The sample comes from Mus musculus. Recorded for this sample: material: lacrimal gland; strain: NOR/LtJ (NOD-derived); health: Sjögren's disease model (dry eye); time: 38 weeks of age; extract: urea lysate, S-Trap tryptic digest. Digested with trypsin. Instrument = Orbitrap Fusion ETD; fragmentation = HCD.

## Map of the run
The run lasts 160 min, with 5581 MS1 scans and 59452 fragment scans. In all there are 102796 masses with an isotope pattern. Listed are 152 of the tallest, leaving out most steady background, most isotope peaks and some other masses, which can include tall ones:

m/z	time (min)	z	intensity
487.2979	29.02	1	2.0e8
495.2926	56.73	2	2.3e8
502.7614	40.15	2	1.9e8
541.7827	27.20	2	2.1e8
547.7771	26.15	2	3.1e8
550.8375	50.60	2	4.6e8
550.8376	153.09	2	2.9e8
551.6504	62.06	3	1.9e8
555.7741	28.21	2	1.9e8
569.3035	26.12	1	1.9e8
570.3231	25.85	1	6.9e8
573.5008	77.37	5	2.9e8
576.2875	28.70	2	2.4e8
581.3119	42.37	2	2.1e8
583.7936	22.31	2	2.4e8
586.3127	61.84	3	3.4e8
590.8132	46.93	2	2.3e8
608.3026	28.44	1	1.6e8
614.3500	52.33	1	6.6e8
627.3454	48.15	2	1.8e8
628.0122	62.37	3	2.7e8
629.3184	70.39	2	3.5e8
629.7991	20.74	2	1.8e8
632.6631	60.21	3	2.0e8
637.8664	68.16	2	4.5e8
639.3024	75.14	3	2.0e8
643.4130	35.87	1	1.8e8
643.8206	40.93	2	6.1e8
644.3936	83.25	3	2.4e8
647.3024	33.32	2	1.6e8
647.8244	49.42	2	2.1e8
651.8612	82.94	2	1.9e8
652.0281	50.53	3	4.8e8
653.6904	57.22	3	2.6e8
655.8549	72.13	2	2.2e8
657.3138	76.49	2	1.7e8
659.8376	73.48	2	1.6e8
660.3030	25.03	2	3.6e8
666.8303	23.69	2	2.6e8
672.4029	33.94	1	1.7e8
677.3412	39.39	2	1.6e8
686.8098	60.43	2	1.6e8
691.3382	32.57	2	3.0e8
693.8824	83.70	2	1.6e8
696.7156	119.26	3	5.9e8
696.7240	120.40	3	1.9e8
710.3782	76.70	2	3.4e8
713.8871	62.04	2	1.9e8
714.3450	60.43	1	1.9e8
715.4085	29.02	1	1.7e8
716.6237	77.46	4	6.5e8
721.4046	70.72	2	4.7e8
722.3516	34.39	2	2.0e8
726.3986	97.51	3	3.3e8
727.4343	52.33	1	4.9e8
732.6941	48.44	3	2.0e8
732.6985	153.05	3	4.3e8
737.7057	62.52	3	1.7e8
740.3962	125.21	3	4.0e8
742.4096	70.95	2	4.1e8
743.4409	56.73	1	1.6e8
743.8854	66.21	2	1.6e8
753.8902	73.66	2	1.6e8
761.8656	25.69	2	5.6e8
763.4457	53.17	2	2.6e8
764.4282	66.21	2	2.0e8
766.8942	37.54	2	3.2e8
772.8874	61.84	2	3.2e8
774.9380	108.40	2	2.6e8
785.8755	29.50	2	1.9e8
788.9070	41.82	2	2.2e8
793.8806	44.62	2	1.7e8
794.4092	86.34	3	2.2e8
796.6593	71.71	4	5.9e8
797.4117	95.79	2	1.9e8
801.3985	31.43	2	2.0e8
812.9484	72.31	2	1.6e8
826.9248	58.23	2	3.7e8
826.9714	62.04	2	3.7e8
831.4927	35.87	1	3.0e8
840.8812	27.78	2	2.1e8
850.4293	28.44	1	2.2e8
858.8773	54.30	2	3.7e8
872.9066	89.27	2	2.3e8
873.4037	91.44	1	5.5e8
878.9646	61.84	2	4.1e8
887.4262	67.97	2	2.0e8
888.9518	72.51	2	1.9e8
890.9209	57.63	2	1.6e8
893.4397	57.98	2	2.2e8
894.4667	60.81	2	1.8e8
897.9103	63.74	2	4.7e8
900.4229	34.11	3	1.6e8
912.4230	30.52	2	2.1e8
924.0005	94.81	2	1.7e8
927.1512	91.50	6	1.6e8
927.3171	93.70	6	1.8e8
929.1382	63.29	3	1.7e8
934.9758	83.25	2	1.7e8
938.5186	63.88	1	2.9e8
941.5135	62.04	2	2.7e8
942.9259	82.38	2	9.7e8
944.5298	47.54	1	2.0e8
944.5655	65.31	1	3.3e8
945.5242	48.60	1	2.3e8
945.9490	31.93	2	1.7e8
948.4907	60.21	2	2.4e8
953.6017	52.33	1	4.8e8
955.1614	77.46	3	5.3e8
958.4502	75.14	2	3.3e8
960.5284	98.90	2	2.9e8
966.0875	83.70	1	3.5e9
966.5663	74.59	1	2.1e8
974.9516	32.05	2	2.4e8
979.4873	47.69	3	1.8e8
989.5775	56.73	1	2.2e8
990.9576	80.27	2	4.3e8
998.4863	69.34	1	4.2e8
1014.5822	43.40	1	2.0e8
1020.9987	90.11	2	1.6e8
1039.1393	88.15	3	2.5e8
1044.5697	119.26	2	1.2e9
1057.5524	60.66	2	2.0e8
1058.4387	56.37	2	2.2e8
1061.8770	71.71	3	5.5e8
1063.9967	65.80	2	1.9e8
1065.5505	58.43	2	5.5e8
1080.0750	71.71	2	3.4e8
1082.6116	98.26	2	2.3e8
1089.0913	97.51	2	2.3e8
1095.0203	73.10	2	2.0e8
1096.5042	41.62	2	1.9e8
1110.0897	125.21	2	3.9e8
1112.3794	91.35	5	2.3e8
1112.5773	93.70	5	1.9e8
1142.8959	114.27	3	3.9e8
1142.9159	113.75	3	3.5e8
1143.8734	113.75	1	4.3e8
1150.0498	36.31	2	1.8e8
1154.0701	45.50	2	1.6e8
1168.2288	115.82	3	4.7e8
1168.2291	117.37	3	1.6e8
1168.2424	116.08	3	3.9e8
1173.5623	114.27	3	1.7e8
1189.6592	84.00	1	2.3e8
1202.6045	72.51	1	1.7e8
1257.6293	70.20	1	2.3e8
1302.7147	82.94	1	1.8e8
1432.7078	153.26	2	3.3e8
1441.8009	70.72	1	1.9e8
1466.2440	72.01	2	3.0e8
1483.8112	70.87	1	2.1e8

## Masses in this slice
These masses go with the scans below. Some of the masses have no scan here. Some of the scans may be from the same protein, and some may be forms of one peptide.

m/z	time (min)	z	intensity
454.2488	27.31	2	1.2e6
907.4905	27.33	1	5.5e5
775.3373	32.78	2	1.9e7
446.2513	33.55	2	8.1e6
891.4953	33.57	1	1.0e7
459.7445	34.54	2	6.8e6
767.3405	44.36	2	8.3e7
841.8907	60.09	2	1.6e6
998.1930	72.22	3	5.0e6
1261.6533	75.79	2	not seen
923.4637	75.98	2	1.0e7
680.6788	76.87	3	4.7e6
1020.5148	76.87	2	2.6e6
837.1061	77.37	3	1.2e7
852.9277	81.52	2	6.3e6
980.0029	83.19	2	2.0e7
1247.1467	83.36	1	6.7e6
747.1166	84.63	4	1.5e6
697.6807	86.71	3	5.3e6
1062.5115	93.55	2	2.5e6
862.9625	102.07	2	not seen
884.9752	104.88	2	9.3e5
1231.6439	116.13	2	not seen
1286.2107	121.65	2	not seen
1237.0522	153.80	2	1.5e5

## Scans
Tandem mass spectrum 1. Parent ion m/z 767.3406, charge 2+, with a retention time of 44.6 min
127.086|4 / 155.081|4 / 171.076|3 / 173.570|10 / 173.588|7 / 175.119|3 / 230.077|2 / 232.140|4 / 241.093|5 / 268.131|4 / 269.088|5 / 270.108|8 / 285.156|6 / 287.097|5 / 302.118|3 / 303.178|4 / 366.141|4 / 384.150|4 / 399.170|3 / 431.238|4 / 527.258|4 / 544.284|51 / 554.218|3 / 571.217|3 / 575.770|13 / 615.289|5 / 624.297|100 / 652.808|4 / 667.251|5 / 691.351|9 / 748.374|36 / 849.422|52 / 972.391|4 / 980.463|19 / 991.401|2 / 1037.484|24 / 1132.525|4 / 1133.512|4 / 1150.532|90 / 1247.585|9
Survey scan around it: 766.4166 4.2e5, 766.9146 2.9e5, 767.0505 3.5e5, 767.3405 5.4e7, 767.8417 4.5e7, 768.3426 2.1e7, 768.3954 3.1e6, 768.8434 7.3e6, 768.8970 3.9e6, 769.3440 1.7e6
Peptide: GGPDDRGMGGSRESR (confidence 0.60)
Fragment annotation:
127.086|4 = ? / 155.081|4 = ? / 171.076|3 = ? / 173.570|10 = ? / 173.588|7 = ? / 175.119|3 = y1 / 230.077|2 = ? / 232.140|4 = ? / 241.093|5 = ? / 268.131|4 = ? / 269.088|5 = ? / 270.108|8 = ? / 285.156|6 = ? / 287.097|5 = ? / 302.118|3 = ? / 303.178|4 = ? / 366.141|4 = ? / 384.150|4 = ? / 399.170|3 = ? / 431.238|4 = ? / 527.258|4 = ? / 544.284|51 = ? / 554.218|3 = ? / 571.217|3 = ? / 575.770|13 = ? / 615.289|5 = ? / 624.297|100 = ? / 652.808|4 = ? / 667.251|5 = ? / 691.351|9 = y6 / 748.374|36 = y7 / 849.422|52 = ? / 972.391|4 = ? / 980.463|19 = ? / 991.401|2 = ? / 1037.484|24 = ? / 1132.525|4 = ? / 1133.512|4 = ? / 1150.532|90 = ? / 1247.585|9 = ?

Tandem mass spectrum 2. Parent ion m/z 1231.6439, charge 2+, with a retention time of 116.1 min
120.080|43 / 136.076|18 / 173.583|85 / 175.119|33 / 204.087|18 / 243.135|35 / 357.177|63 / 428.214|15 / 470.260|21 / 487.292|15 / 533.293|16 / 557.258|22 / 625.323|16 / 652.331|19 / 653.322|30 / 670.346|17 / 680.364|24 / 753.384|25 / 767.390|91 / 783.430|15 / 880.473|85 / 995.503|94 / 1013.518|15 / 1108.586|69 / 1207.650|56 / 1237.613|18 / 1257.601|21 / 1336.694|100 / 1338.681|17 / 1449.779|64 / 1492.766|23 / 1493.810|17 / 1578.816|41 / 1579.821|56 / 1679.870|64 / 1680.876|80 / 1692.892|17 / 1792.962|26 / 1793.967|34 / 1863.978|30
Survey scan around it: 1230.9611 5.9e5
Peptide: IENLEALTELEVLDISFNMLR (confidence 0.99)
Fragment annotation:
120.080|43 = imm(F) / 136.076|18 = ? / 173.583|85 = ? / 175.119|33 = y1 / 204.087|18 = ? / 243.135|35 = b2 / 357.177|63 = b3 / 428.214|15 = internal NLEA / 470.260|21 = b4 / 487.292|15 = ? / 533.293|16 = y4 / 557.258|22 = ? / 625.323|16 = ? / 652.331|19 = b6-H2O / 653.322|30 = b6-NH3 / 670.346|17 = b6 / 680.364|24 = y5 / 753.384|25 = ? / 767.390|91 = y6 / 783.430|15 = b7 / 880.473|85 = y7 / 995.503|94 = y8 / 1013.518|15 = b9 / 1108.586|69 = y9 / 1207.650|56 = y10 / 1237.613|18 = ? / 1257.601|21 = ? / 1336.694|100 = y11 / 1338.681|17 = ? / 1449.779|64 = y12 / 1492.766|23 = ? / 1493.810|17 = ? / 1578.816|41 = y13 / 1579.821|56 = y13+i / 1679.870|64 = y14 / 1680.876|80 = y14+i / 1692.892|17 = ? / 1792.962|26 = y15 / 1793.967|34 = y15+i / 1863.978|30 = y16

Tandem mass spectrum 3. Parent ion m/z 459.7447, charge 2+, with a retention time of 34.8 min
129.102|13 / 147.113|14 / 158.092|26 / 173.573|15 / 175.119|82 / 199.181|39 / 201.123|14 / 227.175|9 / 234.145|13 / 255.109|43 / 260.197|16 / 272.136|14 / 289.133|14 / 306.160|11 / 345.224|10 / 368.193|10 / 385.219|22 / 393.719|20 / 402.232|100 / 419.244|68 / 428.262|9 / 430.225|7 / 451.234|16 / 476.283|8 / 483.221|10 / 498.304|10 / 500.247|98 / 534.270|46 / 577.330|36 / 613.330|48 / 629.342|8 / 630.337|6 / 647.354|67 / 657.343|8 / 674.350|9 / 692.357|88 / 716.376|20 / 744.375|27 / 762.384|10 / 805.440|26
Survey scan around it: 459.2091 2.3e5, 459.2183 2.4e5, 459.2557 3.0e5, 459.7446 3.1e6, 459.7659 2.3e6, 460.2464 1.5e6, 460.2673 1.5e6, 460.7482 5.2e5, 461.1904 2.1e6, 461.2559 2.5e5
Peptide: DRLDLMR (confidence 0.98)
Fragment annotation:
129.102|13 = ? / 147.113|14 = ? / 158.092|26 = y1-NH3 / 173.573|15 = ? / 175.119|82 = y1 / 199.181|39 = ? / 201.123|14 = ? / 227.175|9 = ? / 234.145|13 = ? / 255.109|43 = b2-NH3 / 260.197|16 = ? / 272.136|14 = b2 / 289.133|14 = y2-NH3 / 306.160|11 = y2 / 345.224|10 = ? / 368.193|10 = b3-NH3 / 385.219|22 = b3 / 393.719|20 = y6-NH3(2+) / 402.232|100 = y6(2+) / 419.244|68 = y3 / 428.262|9 = ? / 430.225|7 = ? / 451.234|16 = parent-NH3(2+) / 476.283|8 = ? / 483.221|10 = b4-NH3 / 498.304|10 = internal RLDL / 500.247|98 = b4 / 534.270|46 = y4 / 577.330|36 = ? / 613.330|48 = b5 / 629.342|8 = y5-H2O / 630.337|6 = ? / 647.354|67 = y5 / 657.343|8 = ? / 674.350|9 = ? / 692.357|88 = ? / 716.376|20 = a6 / 744.375|27 = b6 / 762.384|10 = ? / 805.440|26 = ?

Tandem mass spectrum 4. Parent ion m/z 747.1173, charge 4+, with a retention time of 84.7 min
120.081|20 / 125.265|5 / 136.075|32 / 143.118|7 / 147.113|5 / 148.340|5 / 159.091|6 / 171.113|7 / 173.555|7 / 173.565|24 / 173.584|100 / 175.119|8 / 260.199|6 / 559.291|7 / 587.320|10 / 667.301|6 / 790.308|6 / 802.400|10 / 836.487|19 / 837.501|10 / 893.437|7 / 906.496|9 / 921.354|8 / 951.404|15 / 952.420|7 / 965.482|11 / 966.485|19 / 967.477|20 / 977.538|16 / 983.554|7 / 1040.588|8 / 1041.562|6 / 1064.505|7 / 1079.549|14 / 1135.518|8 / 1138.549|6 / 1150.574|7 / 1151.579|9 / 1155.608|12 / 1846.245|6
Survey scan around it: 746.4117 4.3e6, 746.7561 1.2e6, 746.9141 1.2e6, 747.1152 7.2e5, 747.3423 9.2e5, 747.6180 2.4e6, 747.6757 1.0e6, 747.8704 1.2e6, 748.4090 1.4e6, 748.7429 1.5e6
Peptide: ADHQPLTEASYVNLPTIALC(+45.99)NTDSPLR (confidence 0.60)
Fragment annotation:
120.081|20 = ? / 125.265|5 = ? / 136.075|32 = imm(Y) / 143.118|7 = ? / 147.113|5 = ? / 148.340|5 = ? / 159.091|6 = ? / 171.113|7 = ? / 173.555|7 = ? / 173.565|24 = ? / 173.584|100 = ? / 175.119|8 = y1 / 260.199|6 = ? / 559.291|7 = ? / 587.320|10 = y5 / 667.301|6 = ? / 790.308|6 = ? / 802.400|10 = y7 / 836.487|19 = ? / 837.501|10 = ? / 893.437|7 = ? / 906.496|9 = ? / 921.354|8 = ? / 951.404|15 = y8 / 952.420|7 = ? / 965.482|11 = ? / 966.485|19 = ? / 967.477|20 = ? / 977.538|16 = ? / 983.554|7 = ? / 1040.588|8 = ? / 1041.562|6 = ? / 1064.505|7 = y9 / 1079.549|14 = ? / 1135.518|8 = y10 / 1138.549|6 = ? / 1150.574|7 = ? / 1151.579|9 = ? / 1155.608|12 = ? / 1846.245|6 = ?

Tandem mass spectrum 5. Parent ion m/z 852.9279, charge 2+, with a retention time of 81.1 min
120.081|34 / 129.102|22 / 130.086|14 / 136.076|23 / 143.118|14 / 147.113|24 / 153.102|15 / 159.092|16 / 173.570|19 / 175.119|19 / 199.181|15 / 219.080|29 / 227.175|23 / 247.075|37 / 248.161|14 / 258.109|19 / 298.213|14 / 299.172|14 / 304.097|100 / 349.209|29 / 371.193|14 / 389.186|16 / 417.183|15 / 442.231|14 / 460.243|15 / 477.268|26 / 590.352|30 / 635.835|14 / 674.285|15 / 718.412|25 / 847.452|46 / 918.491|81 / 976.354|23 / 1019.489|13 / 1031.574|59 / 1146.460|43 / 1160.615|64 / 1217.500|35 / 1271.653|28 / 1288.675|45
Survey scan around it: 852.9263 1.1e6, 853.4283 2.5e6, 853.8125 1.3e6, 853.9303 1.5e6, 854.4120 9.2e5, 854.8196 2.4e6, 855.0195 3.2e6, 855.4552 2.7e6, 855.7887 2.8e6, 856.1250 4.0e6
Peptide: DMGLQELAEQLQTTK (confidence 0.99)
Fragment annotation:
120.081|34 = ? / 129.102|22 = y1-H2O / 130.086|14 = y1-NH3 / 136.076|23 = ? / 143.118|14 = ? / 147.113|24 = y1 / 153.102|15 = ? / 159.092|16 = ? / 173.570|19 = ? / 175.119|19 = ? / 199.181|15 = ? / 219.080|29 = a2 / 227.175|23 = ? / 247.075|37 = b2 / 248.161|14 = y2 / 258.109|19 = internal QE / 298.213|14 = ? / 299.172|14 = internal GLQ / 304.097|100 = b3 / 349.209|29 = y3 / 371.193|14 = internal LQE / 389.186|16 = a4 / 417.183|15 = b4 / 442.231|14 = internal QELA / 460.243|15 = y4-NH3 / 477.268|26 = y4 / 590.352|30 = y5 / 635.835|14 = y11-H2O(2+) / 674.285|15 = b6 / 718.412|25 = y6 / 847.452|46 = y7 / 918.491|81 = y8 / 976.354|23 = ? / 1019.489|13 = ? / 1031.574|59 = y9 / 1146.460|43 = ? / 1160.615|64 = y10 / 1217.500|35 = ? / 1271.653|28 = y11-NH3 / 1288.675|45 = y11

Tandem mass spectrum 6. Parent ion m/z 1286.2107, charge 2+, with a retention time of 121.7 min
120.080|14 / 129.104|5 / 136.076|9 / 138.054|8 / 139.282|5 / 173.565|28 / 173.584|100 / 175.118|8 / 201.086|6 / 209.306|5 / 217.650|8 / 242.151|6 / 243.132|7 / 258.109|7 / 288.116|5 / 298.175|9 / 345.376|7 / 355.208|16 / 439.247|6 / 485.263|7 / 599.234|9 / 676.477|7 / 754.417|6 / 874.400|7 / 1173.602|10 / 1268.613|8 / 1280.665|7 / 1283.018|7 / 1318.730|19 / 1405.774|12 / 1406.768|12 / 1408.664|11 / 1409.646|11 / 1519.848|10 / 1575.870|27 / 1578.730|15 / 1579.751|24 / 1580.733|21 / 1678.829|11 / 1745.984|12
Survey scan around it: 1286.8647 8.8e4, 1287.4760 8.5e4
Peptide: ELLEPMLAVGLSPALTAVLYDLSR (confidence 0.90)
Fragment annotation:
120.080|14 = ? / 129.104|5 = ? / 136.076|9 = imm(Y) / 138.054|8 = ? / 139.282|5 = ? / 173.565|28 = ? / 173.584|100 = ? / 175.118|8 = y1 / 201.086|6 = ? / 209.306|5 = ? / 217.650|8 = ? / 242.151|6 = ? / 243.132|7 = b2 / 258.109|7 = ? / 288.116|5 = ? / 298.175|9 = ? / 345.376|7 = ? / 355.208|16 = ? / 439.247|6 = ? / 485.263|7 = b4 / 599.234|9 = ? / 676.477|7 = ? / 754.417|6 = ? / 874.400|7 = ? / 1173.602|10 = ? / 1268.613|8 = ? / 1280.665|7 = ? / 1283.018|7 = ? / 1318.730|19 = y12 / 1405.774|12 = y13 / 1406.768|12 = y13+i / 1408.664|11 = ? / 1409.646|11 = ? / 1519.848|10 = ? / 1575.870|27 = y15 / 1578.730|15 = ? / 1579.751|24 = ? / 1580.733|21 = ? / 1678.829|11 = ? / 1745.984|12 = y17

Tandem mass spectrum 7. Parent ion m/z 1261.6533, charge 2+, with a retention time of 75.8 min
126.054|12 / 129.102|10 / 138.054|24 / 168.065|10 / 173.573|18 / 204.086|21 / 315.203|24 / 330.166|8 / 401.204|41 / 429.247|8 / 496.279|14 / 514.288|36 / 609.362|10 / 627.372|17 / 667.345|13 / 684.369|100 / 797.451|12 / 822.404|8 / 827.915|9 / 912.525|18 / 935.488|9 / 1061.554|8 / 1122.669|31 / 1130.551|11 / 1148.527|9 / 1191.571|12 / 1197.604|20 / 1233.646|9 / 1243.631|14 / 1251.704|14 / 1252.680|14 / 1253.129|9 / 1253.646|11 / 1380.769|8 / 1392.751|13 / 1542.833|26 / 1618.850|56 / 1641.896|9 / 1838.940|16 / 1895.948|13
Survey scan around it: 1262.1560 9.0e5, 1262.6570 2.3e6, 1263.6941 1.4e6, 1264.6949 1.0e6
Peptide: DTIALLC(+45.99)KPEPELNAAIPSANPAK (confidence 0.90)
Fragment annotation:
126.054|12 = ? / 129.102|10 = y1-H2O / 138.054|24 = ? / 168.065|10 = ? / 173.573|18 = ? / 204.086|21 = ? / 315.203|24 = y3 / 330.166|8 = b3 / 401.204|41 = b4 / 429.247|8 = y4 / 496.279|14 = b5-H2O / 514.288|36 = b5 / 609.362|10 = b6-H2O / 627.372|17 = b6 / 667.345|13 = y7-NH3 / 684.369|100 = y7 / 797.451|12 = y8 / 822.404|8 = ? / 827.915|9 = b15(2+) / 912.525|18 = ? / 935.488|9 = ? / 1061.554|8 = y20(2+) / 1122.669|31 = ? / 1130.551|11 = b10 / 1148.527|9 = ? / 1191.571|12 = ? / 1197.604|20 = ? / 1233.646|9 = ? / 1243.631|14 = ? / 1251.704|14 = ? / 1252.680|14 = ? / 1253.129|9 = ? / 1253.646|11 = ? / 1380.769|8 = ? / 1392.751|13 = y14 / 1542.833|26 = ? / 1618.850|56 = y16 / 1641.896|9 = ? / 1838.940|16 = b17 / 1895.948|13 = y18
Probably co-isolated: LAQQYYLVYQEPIPTAQLVQR, 2+, precursor 1261.18. Ions: 912.53 y8, 1122.67 y10, 1251.70 y11, 1542.83 y13, 1641.90 y14

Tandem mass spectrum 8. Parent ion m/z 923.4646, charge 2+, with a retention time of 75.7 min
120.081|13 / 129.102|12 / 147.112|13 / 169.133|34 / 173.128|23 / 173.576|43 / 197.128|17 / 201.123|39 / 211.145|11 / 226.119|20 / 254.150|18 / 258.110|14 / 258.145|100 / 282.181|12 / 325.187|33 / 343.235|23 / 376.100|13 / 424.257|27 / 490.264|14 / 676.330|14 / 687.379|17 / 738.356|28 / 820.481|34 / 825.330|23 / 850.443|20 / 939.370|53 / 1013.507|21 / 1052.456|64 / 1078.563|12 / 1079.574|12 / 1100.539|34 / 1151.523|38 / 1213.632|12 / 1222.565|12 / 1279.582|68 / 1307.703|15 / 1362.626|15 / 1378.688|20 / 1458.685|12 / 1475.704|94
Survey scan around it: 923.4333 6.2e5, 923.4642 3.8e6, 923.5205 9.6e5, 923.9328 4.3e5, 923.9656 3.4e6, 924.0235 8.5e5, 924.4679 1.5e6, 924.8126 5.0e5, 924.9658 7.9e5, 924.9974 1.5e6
Peptide: SLGLPVGAVINC(+45.99)ADNTGAK (confidence 0.99)
Fragment annotation:
120.081|13 = ? / 129.102|12 = y1-H2O / 147.112|13 = y1 / 169.133|34 = internal PV-CO / 173.128|23 = a2 / 173.576|43 = ? / 197.128|17 = internal PV / 201.123|39 = b2 / 211.145|11 = internal LP / 226.119|20 = ? / 254.150|18 = internal PVG / 258.110|14 = ? / 258.145|100 = b3 / 282.181|12 = ? / 325.187|33 = internal PVGA / 343.235|23 = ? / 376.100|13 = ? / 424.257|27 = internal PVGAV / 490.264|14 = y5 / 676.330|14 = y7 / 687.379|17 = ? / 738.356|28 = y15(2+) / 820.481|34 = ? / 825.330|23 = y8 / 850.443|20 = ? / 939.370|53 = y9 / 1013.507|21 = ? / 1052.456|64 = y10 / 1078.563|12 = ? / 1079.574|12 = ? / 1100.539|34 = ? / 1151.523|38 = y11 / 1213.632|12 = ? / 1222.565|12 = y12 / 1279.582|68 = y13 / 1307.703|15 = ? / 1362.626|15 = ? / 1378.688|20 = ? / 1458.685|12 = y15-NH3 / 1475.704|94 = y15

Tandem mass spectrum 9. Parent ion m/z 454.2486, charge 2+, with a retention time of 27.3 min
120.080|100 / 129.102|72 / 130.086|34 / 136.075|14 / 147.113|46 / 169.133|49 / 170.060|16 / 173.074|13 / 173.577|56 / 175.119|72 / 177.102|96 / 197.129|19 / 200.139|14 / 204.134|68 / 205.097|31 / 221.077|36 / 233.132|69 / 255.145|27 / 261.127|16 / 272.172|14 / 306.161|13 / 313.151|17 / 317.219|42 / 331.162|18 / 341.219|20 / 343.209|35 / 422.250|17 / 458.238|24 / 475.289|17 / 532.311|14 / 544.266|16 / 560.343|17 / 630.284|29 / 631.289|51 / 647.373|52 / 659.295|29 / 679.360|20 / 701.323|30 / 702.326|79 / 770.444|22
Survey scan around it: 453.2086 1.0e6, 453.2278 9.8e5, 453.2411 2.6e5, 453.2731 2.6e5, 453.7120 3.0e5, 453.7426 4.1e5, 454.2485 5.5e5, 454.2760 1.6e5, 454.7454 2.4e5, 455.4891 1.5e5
Peptide: M(+15.99)LSGSVIGK (confidence 0.99)
Fragment annotation:
120.080|100 = ? / 129.102|72 = y1-H2O / 130.086|34 = y1-NH3 / 136.075|14 = ? / 147.113|46 = y1 / 169.133|49 = ? / 170.060|16 = ? / 173.074|13 = ? / 173.577|56 = ? / 175.119|72 = ? / 177.102|96 = ? / 197.129|19 = b2-CH4SO / 200.139|14 = ? / 204.134|68 = y2 / 205.097|31 = ? / 221.077|36 = ? / 233.132|69 = a2 / 255.145|27 = ? / 261.127|16 = b2 / 272.172|14 = ? / 306.161|13 = ? / 313.151|17 = ? / 317.219|42 = y3 / 331.162|18 = internal SGSV / 341.219|20 = ? / 343.209|35 = ? / 422.250|17 = parent-CH4SO(2+) / 458.238|24 = ? / 475.289|17 = ? / 532.311|14 = ? / 544.266|16 = ? / 560.343|17 = y6 / 630.284|29 = ? / 631.289|51 = ? / 647.373|52 = y7 / 659.295|29 = ? / 679.360|20 = ? / 701.323|30 = ? / 702.326|79 = ? / 770.444|22 = ?

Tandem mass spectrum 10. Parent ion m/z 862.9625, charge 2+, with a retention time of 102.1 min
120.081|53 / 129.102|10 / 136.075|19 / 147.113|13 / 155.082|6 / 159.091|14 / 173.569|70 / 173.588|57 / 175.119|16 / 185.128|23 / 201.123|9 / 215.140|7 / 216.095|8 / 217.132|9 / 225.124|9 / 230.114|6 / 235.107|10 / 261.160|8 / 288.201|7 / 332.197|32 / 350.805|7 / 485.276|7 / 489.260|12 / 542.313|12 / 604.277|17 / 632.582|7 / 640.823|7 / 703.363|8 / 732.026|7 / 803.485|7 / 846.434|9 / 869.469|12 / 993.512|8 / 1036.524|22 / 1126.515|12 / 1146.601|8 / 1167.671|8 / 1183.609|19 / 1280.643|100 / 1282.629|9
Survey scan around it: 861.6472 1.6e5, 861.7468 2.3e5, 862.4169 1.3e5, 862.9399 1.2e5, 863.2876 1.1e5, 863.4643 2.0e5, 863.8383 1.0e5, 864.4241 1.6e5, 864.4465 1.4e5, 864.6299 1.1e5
Peptide: IAFLPFGYLVDQWR (confidence 0.99)
Fragment annotation:
120.081|53 = imm(F) / 129.102|10 = ? / 136.075|19 = imm(Y) / 147.113|13 = ? / 155.082|6 = ? / 159.091|14 = imm(W) / 173.569|70 = ? / 173.588|57 = ? / 175.119|16 = y1 / 185.128|23 = b2 / 201.123|9 = ? / 215.140|7 = ? / 216.095|8 = ? / 217.132|9 = ? / 225.124|9 = ? / 230.114|6 = ? / 235.107|10 = ? / 261.160|8 = internal FL / 288.201|7 = ? / 332.197|32 = b3 / 350.805|7 = ? / 485.276|7 = ? / 489.260|12 = y3 / 542.313|12 = ? / 604.277|17 = y4 / 632.582|7 = ? / 640.823|7 = y10(2+) / 703.363|8 = y5 / 732.026|7 = ? / 803.485|7 = ? / 846.434|9 = ? / 869.469|12 = ? / 993.512|8 = ? / 1036.524|22 = y8 / 1126.515|12 = ? / 1146.601|8 = ? / 1167.671|8 = ? / 1183.609|19 = y9 / 1280.643|100 = y10 / 1282.629|9 = ?

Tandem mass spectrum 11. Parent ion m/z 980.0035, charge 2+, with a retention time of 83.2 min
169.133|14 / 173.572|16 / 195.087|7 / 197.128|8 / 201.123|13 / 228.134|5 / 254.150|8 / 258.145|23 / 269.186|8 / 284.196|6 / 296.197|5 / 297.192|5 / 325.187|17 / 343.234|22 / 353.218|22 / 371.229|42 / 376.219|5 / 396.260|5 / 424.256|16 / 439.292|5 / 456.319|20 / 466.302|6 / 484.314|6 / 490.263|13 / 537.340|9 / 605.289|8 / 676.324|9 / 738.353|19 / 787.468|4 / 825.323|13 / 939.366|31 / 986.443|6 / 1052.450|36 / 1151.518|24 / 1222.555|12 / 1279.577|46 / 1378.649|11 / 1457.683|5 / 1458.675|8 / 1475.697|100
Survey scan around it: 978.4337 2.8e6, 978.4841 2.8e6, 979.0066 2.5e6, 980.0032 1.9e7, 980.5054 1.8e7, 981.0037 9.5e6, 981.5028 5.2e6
Relative to scan 8, this peptide measures about 113.08 Da heavier. The peaks in common include that scan's y8, y9, y10, y11, y12, y13, y15 and y15(2+). Moved by the same mass: scan 8's b3 to 371.23 (b4 here).
Peptide: ISLGLPVGAVINC(+45.99)ADNTGAK (confidence 0.99)
Fragment annotation:
169.133|14 = internal PV-CO / 173.572|16 = ? / 195.087|7 = ? / 197.128|8 = internal PV / 201.123|13 = b2 / 228.134|5 = internal IN / 254.150|8 = internal PVG / 258.145|23 = y3-NH3 / 269.186|8 = ? / 284.196|6 = internal LGL / 296.197|5 = b3-H2O / 297.192|5 = ? / 325.187|17 = internal PVGA / 343.234|22 = a4 / 353.218|22 = b4-H2O / 371.229|42 = b4 / 376.219|5 = y4 / 396.260|5 = ? / 424.256|16 = internal PVGAV / 439.292|5 = ? / 456.319|20 = a5 / 466.302|6 = b5-H2O / 484.314|6 = b5 / 490.263|13 = y5 / 537.340|9 = internal PVGAVI / 605.289|8 = y6 / 676.324|9 = y7 / 738.353|19 = y15(2+) / 787.468|4 = ? / 825.323|13 = y8 / 939.366|31 = y9 / 986.443|6 = ? / 1052.450|36 = y10 / 1151.518|24 = y11 / 1222.555|12 = y12 / 1279.577|46 = y13 / 1378.649|11 = y14 / 1457.683|5 = y15-H2O / 1458.675|8 = y15-NH3 / 1475.697|100 = y15

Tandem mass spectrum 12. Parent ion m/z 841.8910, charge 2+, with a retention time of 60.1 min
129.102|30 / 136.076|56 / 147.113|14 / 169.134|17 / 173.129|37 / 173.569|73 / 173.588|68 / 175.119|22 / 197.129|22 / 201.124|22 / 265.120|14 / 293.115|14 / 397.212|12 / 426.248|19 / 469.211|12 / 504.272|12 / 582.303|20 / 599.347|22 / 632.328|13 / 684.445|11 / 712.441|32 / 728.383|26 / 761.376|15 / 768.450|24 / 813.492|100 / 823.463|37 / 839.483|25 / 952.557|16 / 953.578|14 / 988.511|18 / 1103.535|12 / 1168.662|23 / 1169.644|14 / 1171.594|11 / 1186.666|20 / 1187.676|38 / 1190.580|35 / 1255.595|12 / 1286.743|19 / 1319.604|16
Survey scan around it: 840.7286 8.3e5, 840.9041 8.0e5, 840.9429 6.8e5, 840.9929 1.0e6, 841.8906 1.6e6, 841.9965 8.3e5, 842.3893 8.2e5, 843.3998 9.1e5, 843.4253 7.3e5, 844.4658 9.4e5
Peptide: SLYESDNLEQDLEK (confidence 0.99)
Fragment annotation:
129.102|30 = y1-H2O / 136.076|56 = imm(Y) / 147.113|14 = y1 / 169.134|17 = ? / 173.129|37 = a2 / 173.569|73 = ? / 173.588|68 = ? / 175.119|22 = ? / 197.129|22 = ? / 201.124|22 = b2 / 265.120|14 = ? / 293.115|14 = ? / 397.212|12 = ? / 426.248|19 = ? / 469.211|12 = ? / 504.272|12 = y4 / 582.303|20 = ? / 599.347|22 = ? / 632.328|13 = y5 / 684.445|11 = ? / 712.441|32 = ? / 728.383|26 = ? / 761.376|15 = y6 / 768.450|24 = ? / 813.492|100 = ? / 823.463|37 = ? / 839.483|25 = ? / 952.557|16 = ? / 953.578|14 = ? / 988.511|18 = y8 / 1103.535|12 = y9 / 1168.662|23 = ? / 1169.644|14 = ? / 1171.594|11 = ? / 1186.666|20 = ? / 1187.676|38 = ? / 1190.580|35 = y10 / 1255.595|12 = ? / 1286.743|19 = ? / 1319.604|16 = y11

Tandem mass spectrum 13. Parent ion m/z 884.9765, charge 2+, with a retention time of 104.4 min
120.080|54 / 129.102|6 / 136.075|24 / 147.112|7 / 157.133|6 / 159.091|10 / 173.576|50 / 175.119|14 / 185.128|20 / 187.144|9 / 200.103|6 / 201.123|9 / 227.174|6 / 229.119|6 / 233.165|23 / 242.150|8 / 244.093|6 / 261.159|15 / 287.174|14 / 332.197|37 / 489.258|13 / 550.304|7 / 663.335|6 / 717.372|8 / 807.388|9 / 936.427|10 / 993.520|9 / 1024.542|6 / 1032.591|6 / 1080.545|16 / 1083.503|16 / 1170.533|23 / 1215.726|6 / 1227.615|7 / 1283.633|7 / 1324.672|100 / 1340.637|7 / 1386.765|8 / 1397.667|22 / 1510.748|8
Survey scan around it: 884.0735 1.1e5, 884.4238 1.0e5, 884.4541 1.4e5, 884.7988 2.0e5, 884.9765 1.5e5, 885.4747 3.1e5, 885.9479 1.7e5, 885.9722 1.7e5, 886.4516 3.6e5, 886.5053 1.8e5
Peptide: IAFIPFSYLIDQWR (confidence 0.99)
Fragment annotation:
120.080|54 = imm(F) / 129.102|6 = ? / 136.075|24 = imm(Y) / 147.112|7 = ? / 157.133|6 = a2 / 159.091|10 = imm(W) / 173.576|50 = ? / 175.119|14 = y1 / 185.128|20 = b2 / 187.144|9 = ? / 200.103|6 = ? / 201.123|9 = internal ID-CO / 227.174|6 = internal LI / 229.119|6 = internal ID / 233.165|23 = ? / 242.150|8 = ? / 244.093|6 = internal DQ / 261.159|15 = ? / 287.174|14 = ? / 332.197|37 = b3 / 489.258|13 = y3 / 550.304|7 = ? / 663.335|6 = ? / 717.372|8 = y5 / 807.388|9 = ? / 936.427|10 = ? / 993.520|9 = y7 / 1024.542|6 = ? / 1032.591|6 = ? / 1080.545|16 = y8 / 1083.503|16 = ? / 1170.533|23 = ? / 1215.726|6 = ? / 1227.615|7 = y9 / 1283.633|7 = ? / 1324.672|100 = y10 / 1340.637|7 = ? / 1386.765|8 = ? / 1397.667|22 = ? / 1510.748|8 = ?
Probably co-isolated: LFIGGLSFETTDDSLR, 2+, precursor 885.95. Ions: 261.16 b2, 807.39 y7, 936.43 y8, 1170.53 y10, 1340.64 y12, 1510.75 y14

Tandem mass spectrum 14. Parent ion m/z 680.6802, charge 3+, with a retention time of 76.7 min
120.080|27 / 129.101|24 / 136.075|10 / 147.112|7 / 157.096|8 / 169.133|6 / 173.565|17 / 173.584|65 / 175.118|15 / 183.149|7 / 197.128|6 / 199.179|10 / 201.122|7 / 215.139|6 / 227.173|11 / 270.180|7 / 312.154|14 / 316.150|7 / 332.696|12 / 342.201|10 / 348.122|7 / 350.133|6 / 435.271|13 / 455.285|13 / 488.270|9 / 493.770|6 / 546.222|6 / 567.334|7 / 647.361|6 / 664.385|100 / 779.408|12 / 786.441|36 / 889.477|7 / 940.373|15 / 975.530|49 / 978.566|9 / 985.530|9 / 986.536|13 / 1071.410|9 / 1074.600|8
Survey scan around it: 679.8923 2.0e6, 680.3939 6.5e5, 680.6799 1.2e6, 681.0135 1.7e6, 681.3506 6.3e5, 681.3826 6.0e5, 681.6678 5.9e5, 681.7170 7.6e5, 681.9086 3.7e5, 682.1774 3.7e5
Peptide: GVLSDFMTDVPVDPGVVHR (confidence 0.90)
Fragment annotation:
120.080|27 = imm(F) / 129.101|24 = a2 / 136.075|10 = ? / 147.112|7 = ? / 157.096|8 = b2 / 169.133|6 = internal VP-CO / 173.565|17 = ? / 173.584|65 = ? / 175.118|15 = y1 / 183.149|7 = ? / 197.128|6 = internal VP / 199.179|10 = ? / 201.122|7 = internal LS / 215.139|6 = ? / 227.173|11 = ? / 270.180|7 = b3 / 312.154|14 = internal DVP / 316.150|7 = internal LSD / 332.696|12 = y6(2+) / 342.201|10 = ? / 348.122|7 = internal MTD / 350.133|6 = internal SDF / 435.271|13 = ? / 455.285|13 = ? / 488.270|9 = y9(2+) / 493.770|6 = ? / 546.222|6 = ? / 567.334|7 = y5 / 647.361|6 = y6-NH3 / 664.385|100 = y6 / 779.408|12 = y7 / 786.441|36 = ? / 889.477|7 = ? / 940.373|15 = ? / 975.530|49 = y9 / 978.566|9 = ? / 985.530|9 = ? / 986.536|13 = ? / 1071.410|9 = ? / 1074.600|8 = y10

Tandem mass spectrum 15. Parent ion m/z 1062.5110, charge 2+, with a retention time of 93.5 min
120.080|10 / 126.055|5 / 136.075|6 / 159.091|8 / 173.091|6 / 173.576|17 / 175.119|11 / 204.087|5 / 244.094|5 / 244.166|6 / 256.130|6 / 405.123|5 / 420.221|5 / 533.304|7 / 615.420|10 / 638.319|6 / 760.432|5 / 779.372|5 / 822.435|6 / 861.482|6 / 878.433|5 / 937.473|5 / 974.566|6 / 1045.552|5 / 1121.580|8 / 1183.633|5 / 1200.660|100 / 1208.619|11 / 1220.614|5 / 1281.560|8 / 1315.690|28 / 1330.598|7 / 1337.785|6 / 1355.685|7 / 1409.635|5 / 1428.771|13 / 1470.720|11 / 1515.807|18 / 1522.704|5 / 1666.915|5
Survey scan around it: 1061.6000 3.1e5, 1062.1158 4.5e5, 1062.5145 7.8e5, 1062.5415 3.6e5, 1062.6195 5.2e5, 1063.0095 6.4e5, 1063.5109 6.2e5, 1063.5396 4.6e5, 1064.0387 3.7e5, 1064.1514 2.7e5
Peptide: TATC(+45.99)WSLDPELTNILASSR (confidence 0.99)
Fragment annotation:
120.080|10 = ? / 126.055|5 = ? / 136.075|6 = ? / 159.091|8 = imm(W) / 173.091|6 = b2 / 173.576|17 = ? / 175.119|11 = y1 / 204.087|5 = ? / 244.094|5 = ? / 244.166|6 = ? / 256.130|6 = b3-H2O / 405.123|5 = b4-H2O / 420.221|5 = y4 / 533.304|7 = y5 / 615.420|10 = ? / 638.319|6 = ? / 760.432|5 = y7 / 779.372|5 = ? / 822.435|6 = ? / 861.482|6 = y8 / 878.433|5 = ? / 937.473|5 = ? / 974.566|6 = y9 / 1045.552|5 = ? / 1121.580|8 = ? / 1183.633|5 = y11-NH3 / 1200.660|100 = y11 / 1208.619|11 = ? / 1220.614|5 = ? / 1281.560|8 = ? / 1315.690|28 = y12 / 1330.598|7 = ? / 1337.785|6 = ? / 1355.685|7 = ? / 1409.635|5 = ? / 1428.771|13 = y13 / 1470.720|11 = ? / 1515.807|18 = y14 / 1522.704|5 = ? / 1666.915|5 = ?

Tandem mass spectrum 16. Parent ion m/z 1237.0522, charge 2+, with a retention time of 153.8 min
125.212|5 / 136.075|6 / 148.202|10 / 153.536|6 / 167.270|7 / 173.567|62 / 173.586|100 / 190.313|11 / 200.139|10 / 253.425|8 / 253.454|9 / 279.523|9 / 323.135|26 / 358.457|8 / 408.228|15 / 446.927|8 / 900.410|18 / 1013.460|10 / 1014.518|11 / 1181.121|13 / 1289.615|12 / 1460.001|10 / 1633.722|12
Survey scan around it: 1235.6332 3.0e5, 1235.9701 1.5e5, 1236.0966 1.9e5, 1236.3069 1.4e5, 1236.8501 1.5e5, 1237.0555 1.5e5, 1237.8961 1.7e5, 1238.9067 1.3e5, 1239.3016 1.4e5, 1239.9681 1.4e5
Peptide: EPNISADLNDDFEISFC(+45.99)QTIR (confidence 0.60)
Fragment annotation:
125.212|5 = ? / 136.075|6 = ? / 148.202|10 = ? / 153.536|6 = ? / 167.270|7 = ? / 173.567|62 = ? / 173.586|100 = ? / 190.313|11 = ? / 200.139|10 = ? / 253.425|8 = ? / 253.454|9 = ? / 279.523|9 = ? / 323.135|26 = b3-H2O / 358.457|8 = ? / 408.228|15 = ? / 446.927|8 = ? / 900.410|18 = y7 / 1013.460|10 = ? / 1014.518|11 = ? / 1181.121|13 = ? / 1289.615|12 = y10 / 1460.001|10 = ? / 1633.722|12 = y13

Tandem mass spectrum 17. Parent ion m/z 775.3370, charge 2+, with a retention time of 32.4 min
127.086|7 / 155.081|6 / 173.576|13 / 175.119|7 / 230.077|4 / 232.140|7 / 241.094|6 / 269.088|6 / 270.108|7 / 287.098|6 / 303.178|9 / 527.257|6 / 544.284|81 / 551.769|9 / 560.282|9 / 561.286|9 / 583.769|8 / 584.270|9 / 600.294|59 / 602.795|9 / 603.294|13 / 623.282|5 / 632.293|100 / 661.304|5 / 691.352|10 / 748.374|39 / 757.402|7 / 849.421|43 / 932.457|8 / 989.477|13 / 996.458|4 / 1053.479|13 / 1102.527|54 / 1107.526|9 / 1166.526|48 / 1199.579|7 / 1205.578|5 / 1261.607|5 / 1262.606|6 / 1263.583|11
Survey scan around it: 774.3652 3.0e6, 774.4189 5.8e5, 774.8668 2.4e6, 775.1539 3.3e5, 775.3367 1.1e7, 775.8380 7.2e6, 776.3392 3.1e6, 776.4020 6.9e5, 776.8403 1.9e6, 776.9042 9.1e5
Peptide: GGPDDRGM(+15.99)GGSRESR (confidence 0.60)
Fragment annotation:
127.086|7 = ? / 155.081|6 = ? / 173.576|13 = ? / 175.119|7 = y1 / 230.077|4 = ? / 232.140|7 = ? / 241.094|6 = ? / 269.088|6 = ? / 270.108|7 = ? / 287.098|6 = ? / 303.178|9 = ? / 527.257|6 = ? / 544.284|81 = ? / 551.769|9 = ? / 560.282|9 = ? / 561.286|9 = ? / 583.769|8 = ? / 584.270|9 = ? / 600.294|59 = ? / 602.795|9 = ? / 603.294|13 = ? / 623.282|5 = ? / 632.293|100 = ? / 661.304|5 = ? / 691.352|10 = y6 / 748.374|39 = y7 / 757.402|7 = ? / 849.421|43 = ? / 932.457|8 = ? / 989.477|13 = ? / 996.458|4 = ? / 1053.479|13 = ? / 1102.527|54 = ? / 1107.526|9 = ? / 1166.526|48 = ? / 1199.579|7 = ? / 1205.578|5 = ? / 1261.607|5 = ? / 1262.606|6 = ? / 1263.583|11 = ?

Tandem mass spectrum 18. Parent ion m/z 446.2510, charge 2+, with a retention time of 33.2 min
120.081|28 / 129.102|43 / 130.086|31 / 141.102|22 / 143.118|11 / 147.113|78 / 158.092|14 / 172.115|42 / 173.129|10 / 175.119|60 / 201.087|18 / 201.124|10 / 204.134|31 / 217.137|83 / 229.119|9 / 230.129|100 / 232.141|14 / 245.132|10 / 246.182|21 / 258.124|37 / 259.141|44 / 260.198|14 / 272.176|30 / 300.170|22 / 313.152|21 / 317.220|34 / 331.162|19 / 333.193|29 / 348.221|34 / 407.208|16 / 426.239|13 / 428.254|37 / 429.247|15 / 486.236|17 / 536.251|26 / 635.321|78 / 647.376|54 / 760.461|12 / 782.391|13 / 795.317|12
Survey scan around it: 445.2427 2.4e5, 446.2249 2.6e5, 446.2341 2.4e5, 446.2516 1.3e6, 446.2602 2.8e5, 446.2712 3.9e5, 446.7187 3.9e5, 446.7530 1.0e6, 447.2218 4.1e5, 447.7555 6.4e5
Compared with scan 9, this peptide measures about 16.00 Da lighter. The peaks in common include scan 9's y1, y2, y3 and y7. Moved by the same mass: that scan's b2 to 245.13.
Peptide: MLSGSVIGK (confidence 0.99)
Fragment annotation:
120.081|28 = ? / 129.102|43 = y1-H2O / 130.086|31 = y1-NH3 / 141.102|22 = ? / 143.118|11 = ? / 147.113|78 = y1 / 158.092|14 = ? / 172.115|42 = ? / 173.129|10 = ? / 175.119|60 = ? / 201.087|18 = ? / 201.124|10 = ? / 204.134|31 = y2 / 217.137|83 = a2 / 229.119|9 = ? / 230.129|100 = ? / 232.141|14 = ? / 245.132|10 = b2 / 246.182|21 = ? / 258.124|37 = ? / 259.141|44 = ? / 260.198|14 = ? / 272.176|30 = ? / 300.170|22 = ? / 313.152|21 = ? / 317.220|34 = y3 / 331.162|19 = internal SGSV / 333.193|29 = ? / 348.221|34 = ? / 407.208|16 = ? / 426.239|13 = ? / 428.254|37 = ? / 429.247|15 = ? / 486.236|17 = ? / 536.251|26 = ? / 635.321|78 = ? / 647.376|54 = y7 / 760.461|12 = y8 / 782.391|13 = ? / 795.317|12 = ?

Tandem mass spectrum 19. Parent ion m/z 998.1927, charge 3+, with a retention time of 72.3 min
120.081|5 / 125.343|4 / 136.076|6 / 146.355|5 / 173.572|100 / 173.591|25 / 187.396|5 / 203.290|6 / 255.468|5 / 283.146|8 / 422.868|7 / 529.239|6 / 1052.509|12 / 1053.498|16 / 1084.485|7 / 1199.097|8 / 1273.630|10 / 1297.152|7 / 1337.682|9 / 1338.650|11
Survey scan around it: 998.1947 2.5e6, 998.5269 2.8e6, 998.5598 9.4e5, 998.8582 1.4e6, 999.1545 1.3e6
Peptide: none found

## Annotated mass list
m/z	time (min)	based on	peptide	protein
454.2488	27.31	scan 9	M(+15.99)LSGSVIGK	Esp15
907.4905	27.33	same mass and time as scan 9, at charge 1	M(+15.99)LSGSVIGK	Esp15
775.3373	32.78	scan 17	GGPDDRGM(+15.99)GGSRESR (uncertain)	Eif4h, if the peptide is right
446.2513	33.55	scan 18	MLSGSVIGK	Esp15
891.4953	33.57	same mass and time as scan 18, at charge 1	MLSGSVIGK	Esp15
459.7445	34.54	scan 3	DRLDLMR	Esp15
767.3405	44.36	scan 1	GGPDDRGMGGSRESR (uncertain)	Eif4h, if the peptide is right
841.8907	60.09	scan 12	SLYESDNLEQDLEK	Ace
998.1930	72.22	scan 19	unknown	-
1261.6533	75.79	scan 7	DTIALLC(+45.99)KPEPELNAAIPSANPAK	Pdcd6ip
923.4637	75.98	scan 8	SLGLPVGAVINC(+45.99)ADNTGAK	Rpl23
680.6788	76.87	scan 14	GVLSDFMTDVPVDPGVVHR	Tpd52l2
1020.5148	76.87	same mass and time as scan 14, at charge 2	GVLSDFMTDVPVDPGVVHR	Tpd52l2
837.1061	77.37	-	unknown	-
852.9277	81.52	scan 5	DMGLQELAEQLQTTK	Pycard
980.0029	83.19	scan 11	ISLGLPVGAVINC(+45.99)ADNTGAK	Rpl23
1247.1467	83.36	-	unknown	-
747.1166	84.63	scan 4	ADHQPLTEASYVNLPTIALC(+45.99)NTDSPLR (uncertain)	Rpsa, if the peptide is right
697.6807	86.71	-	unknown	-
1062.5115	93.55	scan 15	TATC(+45.99)WSLDPELTNILASSR	Ace
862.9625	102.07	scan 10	IAFLPFGYLVDQWR	Ace
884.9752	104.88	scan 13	IAFIPFSYLIDQWR	Ace
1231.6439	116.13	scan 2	IENLEALTELEVLDISFNMLR	Ppp1r7
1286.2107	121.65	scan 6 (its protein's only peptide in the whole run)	ELLEPMLAVGLSPALTAVLYDLSR	Mtor (rests on one peptide)
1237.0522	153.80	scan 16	EPNISADLNDDFEISFC(+45.99)QTIR (uncertain)	a variant or close relative of Esp15, if the peptide is right

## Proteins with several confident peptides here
- Scans 3, 9 and 18: 2 peptides of Exocrine gland secreted peptide 15 (Esp15, A8R0U8). These scans cover residues 52-67 of its 85 residues. Scan 16 may belong here too.
- Scans 8 and 11: 2 peptides of Large ribosomal subunit protein uL14 (Rpl23, P62830). These scans cover residues 16-35 of its 140 residues.
- Scans 10, 12, 13 and 15: 4 peptides of Angiotensin-converting enzyme (Ace, P09470). These scans cover residues 167-185, 467-480, 832-845 and 1065-1078 of its 1312 residues.